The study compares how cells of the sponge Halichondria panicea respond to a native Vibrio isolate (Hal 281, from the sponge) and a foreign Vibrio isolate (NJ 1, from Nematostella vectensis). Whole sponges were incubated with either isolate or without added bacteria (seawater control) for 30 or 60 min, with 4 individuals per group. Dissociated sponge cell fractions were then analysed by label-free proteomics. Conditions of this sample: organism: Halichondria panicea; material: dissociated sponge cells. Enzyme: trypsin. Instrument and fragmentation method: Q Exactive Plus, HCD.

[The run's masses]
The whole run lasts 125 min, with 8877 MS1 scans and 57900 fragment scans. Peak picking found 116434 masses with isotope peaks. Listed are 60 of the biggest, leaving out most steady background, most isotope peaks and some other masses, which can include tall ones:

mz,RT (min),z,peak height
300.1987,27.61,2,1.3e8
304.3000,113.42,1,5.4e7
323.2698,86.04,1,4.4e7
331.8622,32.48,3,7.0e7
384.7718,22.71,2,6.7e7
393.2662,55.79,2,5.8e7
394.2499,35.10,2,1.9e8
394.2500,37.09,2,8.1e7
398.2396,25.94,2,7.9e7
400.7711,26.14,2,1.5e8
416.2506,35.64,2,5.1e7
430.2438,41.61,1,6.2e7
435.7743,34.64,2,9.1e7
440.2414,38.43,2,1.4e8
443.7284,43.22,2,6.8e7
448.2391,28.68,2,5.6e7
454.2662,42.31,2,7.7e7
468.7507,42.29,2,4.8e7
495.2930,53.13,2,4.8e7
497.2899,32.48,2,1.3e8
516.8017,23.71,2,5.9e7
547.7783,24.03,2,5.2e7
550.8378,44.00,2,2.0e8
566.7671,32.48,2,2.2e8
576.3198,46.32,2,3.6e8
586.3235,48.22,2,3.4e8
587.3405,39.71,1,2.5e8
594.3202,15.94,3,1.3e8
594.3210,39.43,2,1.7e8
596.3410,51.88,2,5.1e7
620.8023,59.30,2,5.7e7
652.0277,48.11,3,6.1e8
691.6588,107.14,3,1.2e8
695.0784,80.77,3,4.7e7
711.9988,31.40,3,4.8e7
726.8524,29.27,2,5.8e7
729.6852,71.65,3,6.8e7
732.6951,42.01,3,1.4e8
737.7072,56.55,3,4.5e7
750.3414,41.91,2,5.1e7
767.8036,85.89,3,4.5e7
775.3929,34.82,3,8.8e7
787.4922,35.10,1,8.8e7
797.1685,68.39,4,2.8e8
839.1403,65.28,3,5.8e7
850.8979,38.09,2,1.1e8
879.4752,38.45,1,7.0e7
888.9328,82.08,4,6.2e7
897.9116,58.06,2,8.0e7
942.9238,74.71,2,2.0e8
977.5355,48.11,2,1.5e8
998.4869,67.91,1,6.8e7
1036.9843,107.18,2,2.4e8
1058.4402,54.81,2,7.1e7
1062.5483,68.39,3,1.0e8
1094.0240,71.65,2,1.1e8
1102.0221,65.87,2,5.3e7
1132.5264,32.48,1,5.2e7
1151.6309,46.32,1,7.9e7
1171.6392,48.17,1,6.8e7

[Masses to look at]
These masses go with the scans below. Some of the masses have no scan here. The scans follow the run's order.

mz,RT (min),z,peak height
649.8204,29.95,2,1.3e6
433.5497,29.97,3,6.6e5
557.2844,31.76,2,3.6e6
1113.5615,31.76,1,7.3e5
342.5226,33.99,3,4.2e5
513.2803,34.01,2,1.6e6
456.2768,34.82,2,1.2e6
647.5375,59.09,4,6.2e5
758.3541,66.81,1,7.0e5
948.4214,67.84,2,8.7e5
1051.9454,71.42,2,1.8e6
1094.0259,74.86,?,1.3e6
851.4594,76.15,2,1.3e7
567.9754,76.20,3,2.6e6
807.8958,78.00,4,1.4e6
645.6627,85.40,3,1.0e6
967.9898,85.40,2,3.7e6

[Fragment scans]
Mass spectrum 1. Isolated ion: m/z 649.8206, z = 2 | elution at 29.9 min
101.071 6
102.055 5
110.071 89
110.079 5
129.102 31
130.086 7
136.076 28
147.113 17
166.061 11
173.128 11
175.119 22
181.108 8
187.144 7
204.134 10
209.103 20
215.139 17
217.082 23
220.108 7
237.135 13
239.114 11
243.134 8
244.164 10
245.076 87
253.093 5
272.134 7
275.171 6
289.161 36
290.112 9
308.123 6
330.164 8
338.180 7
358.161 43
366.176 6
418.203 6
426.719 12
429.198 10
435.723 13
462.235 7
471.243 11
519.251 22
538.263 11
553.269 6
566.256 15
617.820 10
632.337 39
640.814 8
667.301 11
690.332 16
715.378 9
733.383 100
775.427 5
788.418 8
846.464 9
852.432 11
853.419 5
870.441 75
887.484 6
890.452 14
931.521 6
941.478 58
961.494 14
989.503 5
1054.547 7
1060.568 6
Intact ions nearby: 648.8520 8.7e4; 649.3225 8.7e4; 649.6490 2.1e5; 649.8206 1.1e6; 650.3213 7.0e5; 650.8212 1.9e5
Peak labels:
ion	m/z
y1+ +R	175.119
y2+ +N	289.161
y3+ +E	418.203
y4+ +T	519.251
y5+ +L	632.337
y6+ +T	733.383
y7+ +H	870.441
y7++	435.723
y8+ +A	941.478
y8++	471.243
b3+ +EEV	358.161
b4+ +A	429.198
b5+ +H	566.256
b6+ +T	667.301
y2-NH3+	272.134
y6-H2O+	715.378
y7-H2O+	852.432
y7-NH3+	853.419
y7-H2O++	426.719
y8-H2O++	462.235
a1+	102.055
a3+	330.164
a5+	538.263
precursor-H2O++	640.814
internal-AH-CO	181.108
internal-TL-CO	187.144
internal-AH	209.103
internal-TL	215.139
internal-HT	239.114
immonium H	110.071
Call: EEVAHTLTENR (0.99)

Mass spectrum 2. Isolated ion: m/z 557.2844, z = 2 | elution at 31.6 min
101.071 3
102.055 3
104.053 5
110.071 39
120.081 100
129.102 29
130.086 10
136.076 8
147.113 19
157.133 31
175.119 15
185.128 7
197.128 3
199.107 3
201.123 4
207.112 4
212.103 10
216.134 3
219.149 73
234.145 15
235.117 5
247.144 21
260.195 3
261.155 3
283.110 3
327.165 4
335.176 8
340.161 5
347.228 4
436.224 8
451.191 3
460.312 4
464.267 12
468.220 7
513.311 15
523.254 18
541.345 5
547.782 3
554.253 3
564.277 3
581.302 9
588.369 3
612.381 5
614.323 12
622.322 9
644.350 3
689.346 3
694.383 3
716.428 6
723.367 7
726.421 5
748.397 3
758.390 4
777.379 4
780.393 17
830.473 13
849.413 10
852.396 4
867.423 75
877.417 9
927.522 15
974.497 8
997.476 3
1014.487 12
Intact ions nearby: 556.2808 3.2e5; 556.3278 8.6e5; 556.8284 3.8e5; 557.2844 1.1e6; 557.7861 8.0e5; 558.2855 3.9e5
Peak labels:
ion	m/z
y1+ +K	147.113
y3+ +GM	335.176
y4+ +T	436.224
y5+ +S	523.254
y6+ +V	622.322
y7+ +T	723.367
y8+ +G	780.393
y9+ +S	867.423
y10+ +F	1014.487
b2+ +VF	247.144
y1-H2O+	129.102
y1-NH3+	130.086
y9-H2O+	849.413
y10-NH3+	997.476
a2+	219.149
internal-TV	201.123
immonium M	104.053
immonium F	120.081
Call: VFSGTVSTGMK (0.99)

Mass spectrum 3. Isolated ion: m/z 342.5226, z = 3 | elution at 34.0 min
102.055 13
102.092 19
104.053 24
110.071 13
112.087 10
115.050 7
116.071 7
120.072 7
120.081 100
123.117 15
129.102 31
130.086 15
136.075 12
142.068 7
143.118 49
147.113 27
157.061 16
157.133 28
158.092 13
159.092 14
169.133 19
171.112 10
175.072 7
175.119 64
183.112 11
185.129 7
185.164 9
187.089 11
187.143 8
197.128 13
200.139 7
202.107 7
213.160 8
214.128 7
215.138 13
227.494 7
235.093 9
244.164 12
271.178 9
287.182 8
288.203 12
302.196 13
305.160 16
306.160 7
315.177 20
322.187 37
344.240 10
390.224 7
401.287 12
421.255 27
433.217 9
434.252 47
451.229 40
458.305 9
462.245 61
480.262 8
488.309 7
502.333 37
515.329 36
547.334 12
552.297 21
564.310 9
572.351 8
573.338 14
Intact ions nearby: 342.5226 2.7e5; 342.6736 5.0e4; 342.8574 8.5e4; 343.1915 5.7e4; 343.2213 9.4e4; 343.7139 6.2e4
Peak labels:
ion	m/z
y1+ +R	175.119
y2+ +F	322.187
y3+ +E	451.229
y4+ +I	564.310
b2+ +RG	214.128
b3+ +T	315.177
b3++	158.092
b4+ +F	462.245
y2-NH3+	305.160
y3-H2O+	433.217
a3+	287.182
a4+	434.252
immonium E	102.055
immonium R-NH3	112.087
immonium F	120.081
Call: RGTFIEFR (0.99)

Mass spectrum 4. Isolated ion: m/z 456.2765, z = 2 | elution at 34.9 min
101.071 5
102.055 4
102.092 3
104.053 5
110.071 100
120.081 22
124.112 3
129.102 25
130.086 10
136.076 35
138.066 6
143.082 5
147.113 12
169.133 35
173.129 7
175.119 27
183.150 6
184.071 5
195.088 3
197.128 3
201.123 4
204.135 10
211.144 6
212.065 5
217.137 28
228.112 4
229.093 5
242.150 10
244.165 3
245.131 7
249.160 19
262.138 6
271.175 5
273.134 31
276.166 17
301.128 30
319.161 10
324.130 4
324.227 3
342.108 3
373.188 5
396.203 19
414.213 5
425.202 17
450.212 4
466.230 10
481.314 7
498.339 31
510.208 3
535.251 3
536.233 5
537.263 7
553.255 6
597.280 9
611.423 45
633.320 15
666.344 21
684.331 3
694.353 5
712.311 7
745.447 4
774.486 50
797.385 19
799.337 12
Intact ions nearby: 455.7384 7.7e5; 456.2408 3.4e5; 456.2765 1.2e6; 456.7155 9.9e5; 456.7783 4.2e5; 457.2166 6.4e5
Peak labels:
ion	m/z
y1+ +R	175.119
y4+ +LPL	498.339
y5+ +L	611.423
y6+ +Y	774.486
b2+ +HY	301.128
b3+ +L	414.213
y2-NH3+	271.175
y4-NH3+	481.314
b3-H2O+	396.203
a2+	273.134
internal-LP-CO	183.150
internal-LP	211.144
internal-LLP	324.227
immonium H	110.071
immonium Y	136.076
Call: HYLLPLR (0.95)

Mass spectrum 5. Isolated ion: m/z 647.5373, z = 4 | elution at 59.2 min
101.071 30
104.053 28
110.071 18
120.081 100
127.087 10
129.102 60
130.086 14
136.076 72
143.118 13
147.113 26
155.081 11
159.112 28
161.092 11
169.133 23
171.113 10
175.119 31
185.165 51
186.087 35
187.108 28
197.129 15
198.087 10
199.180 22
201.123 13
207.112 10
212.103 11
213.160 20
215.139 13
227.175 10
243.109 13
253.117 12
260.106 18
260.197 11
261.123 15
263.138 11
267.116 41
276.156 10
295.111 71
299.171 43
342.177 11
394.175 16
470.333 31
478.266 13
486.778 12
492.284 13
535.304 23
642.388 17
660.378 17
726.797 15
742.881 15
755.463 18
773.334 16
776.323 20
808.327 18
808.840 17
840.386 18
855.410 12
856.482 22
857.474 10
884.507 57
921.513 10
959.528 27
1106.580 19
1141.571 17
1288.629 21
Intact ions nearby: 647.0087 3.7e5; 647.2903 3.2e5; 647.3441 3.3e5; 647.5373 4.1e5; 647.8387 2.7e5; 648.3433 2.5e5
Peak labels:
ion	m/z
y1+ +R	175.119
y11++	726.797
y12++ +Y	808.327
b2+ +GP	155.081
b7+	773.334
a2+	127.087
immonium Q	101.071
immonium M	104.053
immonium H	110.071
immonium F	120.081
immonium Y	136.076
Call: GPMLMQDVVYM[Oxidation]DEMAHFDRER as its M+1 isotope (0.30); or GPMLMQDVVYMDEM[Oxidation]AHFDRER as its M+1 isotope (0.25); or none of these (0.45)
Too few site-determining ions to place the modification firmly.

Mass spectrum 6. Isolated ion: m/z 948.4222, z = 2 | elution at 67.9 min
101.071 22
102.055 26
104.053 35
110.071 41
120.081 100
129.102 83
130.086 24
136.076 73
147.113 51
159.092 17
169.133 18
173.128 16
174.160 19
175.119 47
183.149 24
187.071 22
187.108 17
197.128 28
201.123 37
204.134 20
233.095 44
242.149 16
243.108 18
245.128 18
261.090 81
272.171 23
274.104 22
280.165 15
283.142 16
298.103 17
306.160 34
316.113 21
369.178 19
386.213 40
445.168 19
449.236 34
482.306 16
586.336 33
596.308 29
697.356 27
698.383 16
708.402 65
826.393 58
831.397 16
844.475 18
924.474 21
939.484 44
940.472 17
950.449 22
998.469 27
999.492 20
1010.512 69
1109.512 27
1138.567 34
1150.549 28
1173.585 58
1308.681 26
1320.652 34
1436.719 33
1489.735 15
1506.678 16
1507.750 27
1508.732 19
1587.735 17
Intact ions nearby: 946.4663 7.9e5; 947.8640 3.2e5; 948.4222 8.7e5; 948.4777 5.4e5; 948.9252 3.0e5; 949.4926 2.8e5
Peak labels:
ion	m/z
y1+ +K	147.113
y2+ +G	204.134
y5+ +GST	449.236
y6+ +F	596.308
y7+ +T	697.356
y8+ +E	826.393
y9+ +I	939.484
y10+ +A	1010.512
y11+ +Y	1173.585
y12+ +F	1320.652
b2+ +ME	261.090
y1-H2O+	129.102
y1-NH3+	130.086
y2-NH3+	187.108
a2+	233.095
internal-EG	187.071
internal-EEG-H2O	298.103
internal-EEG	316.113
immonium E	102.055
immonium M	104.053
immonium F	120.081
immonium Y	136.076
Call: MEEGEFYAIETFGSTGK (0.99)

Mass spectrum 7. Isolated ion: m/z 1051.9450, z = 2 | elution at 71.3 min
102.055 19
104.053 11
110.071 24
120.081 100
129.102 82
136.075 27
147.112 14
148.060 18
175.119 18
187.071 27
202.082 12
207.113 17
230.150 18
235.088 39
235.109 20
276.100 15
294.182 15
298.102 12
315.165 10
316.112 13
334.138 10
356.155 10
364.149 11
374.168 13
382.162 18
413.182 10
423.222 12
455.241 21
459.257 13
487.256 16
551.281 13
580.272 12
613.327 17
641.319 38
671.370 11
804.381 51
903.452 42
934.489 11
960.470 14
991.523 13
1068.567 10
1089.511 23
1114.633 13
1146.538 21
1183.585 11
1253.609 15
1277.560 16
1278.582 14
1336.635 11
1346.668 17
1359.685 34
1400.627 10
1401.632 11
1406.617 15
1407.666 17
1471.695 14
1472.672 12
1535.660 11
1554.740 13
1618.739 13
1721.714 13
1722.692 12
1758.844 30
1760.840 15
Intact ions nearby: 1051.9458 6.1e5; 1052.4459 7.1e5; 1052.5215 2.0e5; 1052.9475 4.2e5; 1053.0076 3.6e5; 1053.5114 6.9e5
Peak labels:
ion	m/z
y1+ +E	148.060
y2+ +S	235.088
y3+ +F	382.162
b4+	455.241
b5+ +W	641.319
b6+ +Y	804.381
b7+ +V	903.452
b8+ +G	960.470
b9+ +E	1089.511
b10+ +G	1146.538
b11+ +M	1277.560
b12+ +E	1406.617
b13+ +E	1535.660
b15+ +GE	1721.714
y3-H2O+	364.149
a5+	613.327
internal-GE	187.071
internal-FS-CO	207.113
internal-FS	235.109
internal-EEG-H2O	298.102
internal-EEG	316.112
internal-GEF	334.138
immonium E	102.055
immonium M	104.053
immonium H	110.071
immonium F	120.081
immonium Y	136.075
Call: AFVHWYVGEGMEEGEFSE (0.99)

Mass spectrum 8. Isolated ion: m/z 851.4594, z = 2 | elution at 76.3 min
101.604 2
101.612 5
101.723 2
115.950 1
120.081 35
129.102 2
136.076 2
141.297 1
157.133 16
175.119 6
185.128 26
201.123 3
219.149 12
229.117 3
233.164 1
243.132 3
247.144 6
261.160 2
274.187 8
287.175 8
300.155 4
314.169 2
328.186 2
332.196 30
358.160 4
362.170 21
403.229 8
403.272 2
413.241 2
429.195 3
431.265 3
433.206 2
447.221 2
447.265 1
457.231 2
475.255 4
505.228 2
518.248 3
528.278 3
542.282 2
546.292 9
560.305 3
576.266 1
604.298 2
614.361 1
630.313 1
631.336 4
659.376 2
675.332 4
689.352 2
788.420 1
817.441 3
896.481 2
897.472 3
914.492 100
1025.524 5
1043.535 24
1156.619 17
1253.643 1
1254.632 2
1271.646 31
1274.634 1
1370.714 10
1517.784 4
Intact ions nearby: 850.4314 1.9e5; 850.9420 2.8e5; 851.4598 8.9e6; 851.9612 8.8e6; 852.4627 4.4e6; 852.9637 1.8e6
Peak labels:
ion	m/z
y1+ +R	175.119
y2+ +V	274.187
y3+ +E	403.229
y5+ +ID	631.336
y7+ +SV	817.441
y8+ +P	914.492
y9+ +E	1043.535
y10+ +L	1156.619
y11+ +D	1271.646
y12+ +V	1370.714
y13+ +F	1517.784
b2+ +AI	185.128
b3+ +F	332.196
b4+ +V	431.265
b5+ +D	546.292
b6+ +L	659.376
b7+ +E	788.420
y8-H2O+	896.481
y8-NH3+	897.472
y9-H2O+	1025.524
y11-H2O+	1253.643
b5-H2O+	528.278
a2+	157.133
a4+	403.272
internal-DL-CO	201.123
internal-FV-CO	219.149
internal-DL	229.117
internal-IF-CO	233.164
internal-LE	243.132
internal-FV	247.144
internal-IF	261.160
internal-VDL	328.186
internal-DLE	358.160
internal-FVD	362.170
internal-VDLE	457.231
internal-IFVD	475.255
immonium F	120.081
Call: AIFVDLEPSVIDEVR (0.99)

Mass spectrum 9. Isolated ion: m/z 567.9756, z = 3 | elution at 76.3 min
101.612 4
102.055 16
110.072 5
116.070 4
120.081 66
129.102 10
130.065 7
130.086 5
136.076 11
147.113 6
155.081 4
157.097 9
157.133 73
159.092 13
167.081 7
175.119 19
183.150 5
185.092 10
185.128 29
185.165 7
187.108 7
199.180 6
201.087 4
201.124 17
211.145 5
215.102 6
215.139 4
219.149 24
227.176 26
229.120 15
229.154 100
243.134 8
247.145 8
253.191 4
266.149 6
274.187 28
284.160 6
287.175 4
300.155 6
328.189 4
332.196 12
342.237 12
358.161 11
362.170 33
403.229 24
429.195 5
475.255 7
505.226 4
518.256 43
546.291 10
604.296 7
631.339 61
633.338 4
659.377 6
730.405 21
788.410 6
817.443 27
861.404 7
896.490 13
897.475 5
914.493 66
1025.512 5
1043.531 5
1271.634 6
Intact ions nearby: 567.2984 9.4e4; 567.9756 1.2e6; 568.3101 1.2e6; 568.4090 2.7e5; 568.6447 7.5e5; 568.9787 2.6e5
Same neutral mass as scan 8, at another charge and at about the same time. Recurring here: scan 8's y1+, y2+, y3+, y5+, y7+, y8+, y9+ and y11+.
Peak labels:
ion	m/z
y1+ +R	175.119
y2+ +V	274.187
y3+ +E	403.229
y4+ +D	518.256
y5+ +I	631.339
y6+ +V	730.405
y7+ +S	817.443
y8+ +P	914.493
y9+ +E	1043.531
y11+ +DL	1271.634
b2+ +AI	185.128
b3+ +F	332.196
b5+ +VD	546.291
b6+ +L	659.377
b7+ +E	788.410
y8-H2O+	896.490
a2+	157.133
internal-PS-CO	157.097
internal-PS-H2O	167.081
internal-PS	185.092
internal-SV	187.108
internal-VD	215.102
internal-LE-CO	215.139
internal-FV-CO	219.149
internal-LE	243.134
internal-FV	247.145
internal-PSV-H2O	266.149
internal-PSV	284.160
internal-VDL	328.189
internal-DLE	358.161
internal-FVD	362.170
internal-IFVD	475.255
immonium E	102.055
immonium F	120.081
Call: AIFVDLEPSVIDEVR (0.99)

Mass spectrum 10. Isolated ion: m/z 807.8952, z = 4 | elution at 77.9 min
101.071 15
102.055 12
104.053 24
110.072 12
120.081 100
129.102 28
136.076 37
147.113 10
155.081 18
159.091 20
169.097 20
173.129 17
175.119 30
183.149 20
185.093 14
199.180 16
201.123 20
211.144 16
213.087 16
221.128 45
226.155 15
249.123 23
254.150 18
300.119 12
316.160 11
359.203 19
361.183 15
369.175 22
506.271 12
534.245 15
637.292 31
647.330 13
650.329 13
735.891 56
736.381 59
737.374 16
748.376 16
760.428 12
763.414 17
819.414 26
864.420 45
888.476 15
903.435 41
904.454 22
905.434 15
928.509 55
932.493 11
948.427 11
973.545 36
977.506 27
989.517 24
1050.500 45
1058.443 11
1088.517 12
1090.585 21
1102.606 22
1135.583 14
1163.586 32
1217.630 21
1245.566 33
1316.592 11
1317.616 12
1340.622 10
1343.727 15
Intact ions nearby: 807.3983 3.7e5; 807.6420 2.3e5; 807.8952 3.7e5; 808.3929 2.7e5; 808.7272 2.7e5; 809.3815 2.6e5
Peak labels:
ion	m/z
y1+ +R	175.119
y4+ +NNM	534.245
y5+ +L	647.330
y7+ +QL	888.476
y8+ +T	989.517
y9+ +L	1102.606
y10+ +D	1217.630
y13++ +PGV	735.891
a2+	201.123
immonium Q	101.071
immonium E	102.055
immonium M	104.053
Call: DLQNVSTGDVNVEMNAAPGVDLTQLLNNMR (0.90)

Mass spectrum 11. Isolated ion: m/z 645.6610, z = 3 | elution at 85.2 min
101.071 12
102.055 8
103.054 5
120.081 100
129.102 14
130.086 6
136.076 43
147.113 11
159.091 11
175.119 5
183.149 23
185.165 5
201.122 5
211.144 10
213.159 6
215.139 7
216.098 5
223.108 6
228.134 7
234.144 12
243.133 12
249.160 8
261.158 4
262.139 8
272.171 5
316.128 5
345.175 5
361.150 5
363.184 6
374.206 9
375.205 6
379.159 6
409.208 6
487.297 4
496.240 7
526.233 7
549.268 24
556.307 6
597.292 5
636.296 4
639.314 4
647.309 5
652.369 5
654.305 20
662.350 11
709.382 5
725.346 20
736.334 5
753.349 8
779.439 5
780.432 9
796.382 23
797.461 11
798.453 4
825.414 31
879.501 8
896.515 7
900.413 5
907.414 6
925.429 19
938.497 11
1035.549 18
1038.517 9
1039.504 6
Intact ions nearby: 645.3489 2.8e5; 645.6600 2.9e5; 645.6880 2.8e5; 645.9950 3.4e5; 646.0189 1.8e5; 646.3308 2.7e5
Peak labels:
ion	m/z
y1+ +K	147.113
y2+ +S	234.144
y3+ +E	363.184
y4+ +W	549.268
y5+ +L	662.350
y6+ +Y	825.414
y7+ +I	938.497
y8+ +P	1035.549
b3+ +YSQ	379.159
b4+ +F	526.233
b5+ +I	639.314
b6+ +N	753.349
b7+ +F	900.413
y1-H2O+	129.102
y1-NH3+	130.086
y3-H2O+	345.175
b3-H2O+	361.150
b6-NH3+	736.334
a2+	223.108
internal-PI-CO	183.149
internal-PI	211.144
internal-SQ	216.098
internal-IN	228.134
internal-FI	261.158
internal-WE	316.128
internal-PIY	374.206
internal-FIN	375.205
immonium Q	101.071
immonium E	102.055
immonium F	120.081
immonium Y	136.076
immonium W	159.091
Call: YSQFINFPIYLWESK (0.99)

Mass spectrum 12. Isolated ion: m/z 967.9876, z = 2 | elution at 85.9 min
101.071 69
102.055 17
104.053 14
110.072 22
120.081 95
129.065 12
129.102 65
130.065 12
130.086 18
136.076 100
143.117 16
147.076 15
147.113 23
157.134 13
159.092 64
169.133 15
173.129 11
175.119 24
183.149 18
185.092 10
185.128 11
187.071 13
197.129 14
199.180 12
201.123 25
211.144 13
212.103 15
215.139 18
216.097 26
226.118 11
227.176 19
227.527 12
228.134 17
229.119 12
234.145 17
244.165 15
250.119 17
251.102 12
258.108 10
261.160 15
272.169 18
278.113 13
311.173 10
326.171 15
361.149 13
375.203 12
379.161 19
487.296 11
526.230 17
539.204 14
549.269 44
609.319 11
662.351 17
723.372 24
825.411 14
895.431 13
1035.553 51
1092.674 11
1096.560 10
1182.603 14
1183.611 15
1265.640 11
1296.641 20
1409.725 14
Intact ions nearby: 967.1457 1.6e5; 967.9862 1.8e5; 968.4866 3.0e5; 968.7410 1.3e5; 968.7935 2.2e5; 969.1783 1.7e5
Same neutral mass as scan 11, in a different charge state. Shared peaks include that scan's b3+, b4+, y1+, y2+, y4+, y5+, y6+ and y8+.
Peak labels:
ion	m/z
y1+ +K	147.113
y2+ +S	234.145
y4+ +WE	549.269
y5+ +L	662.351
y6+ +Y	825.411
y8+ +PI	1035.553
y9+ +F	1182.603
y10+ +N	1296.641
y11+ +I	1409.725
b2+ +YS	251.102
b3+ +Q	379.161
b4+ +F	526.230
y1-H2O+	129.102
y1-NH3+	130.086
b3-H2O+	361.149
internal-PI-CO	183.149
internal-PI	211.144
internal-SQ	216.097
internal-IN	228.134
internal-FI	261.160
internal-FIN	375.203
immonium Q	101.071
immonium E	102.055
immonium F	120.081
immonium Y	136.076
immonium W	159.092
y9+ M+1	1183.611
Call: YSQFINFPIYLWESK (0.99)

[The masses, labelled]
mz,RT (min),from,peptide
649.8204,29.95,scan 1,EEVAHTLTENR
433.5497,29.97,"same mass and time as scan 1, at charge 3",EEVAHTLTENR
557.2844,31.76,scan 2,VFSGTVSTGMK
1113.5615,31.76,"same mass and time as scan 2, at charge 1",VFSGTVSTGMK
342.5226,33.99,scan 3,RGTFIEFR
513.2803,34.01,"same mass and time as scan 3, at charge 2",RGTFIEFR
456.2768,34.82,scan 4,HYLLPLR
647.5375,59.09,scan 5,GPMLMQDVVYM[Oxidation]DEMAHFDRER as its M+1 isotope (only a guess)
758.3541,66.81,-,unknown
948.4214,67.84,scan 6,MEEGEFYAIETFGSTGK
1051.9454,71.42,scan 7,AFVHWYVGEGMEEGEFSE
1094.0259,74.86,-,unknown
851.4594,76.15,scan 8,AIFVDLEPSVIDEVR
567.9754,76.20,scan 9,AIFVDLEPSVIDEVR
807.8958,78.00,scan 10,DLQNVSTGDVNVEMNAAPGVDLTQLLNNMR
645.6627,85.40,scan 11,YSQFINFPIYLWESK
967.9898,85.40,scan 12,YSQFINFPIYLWESK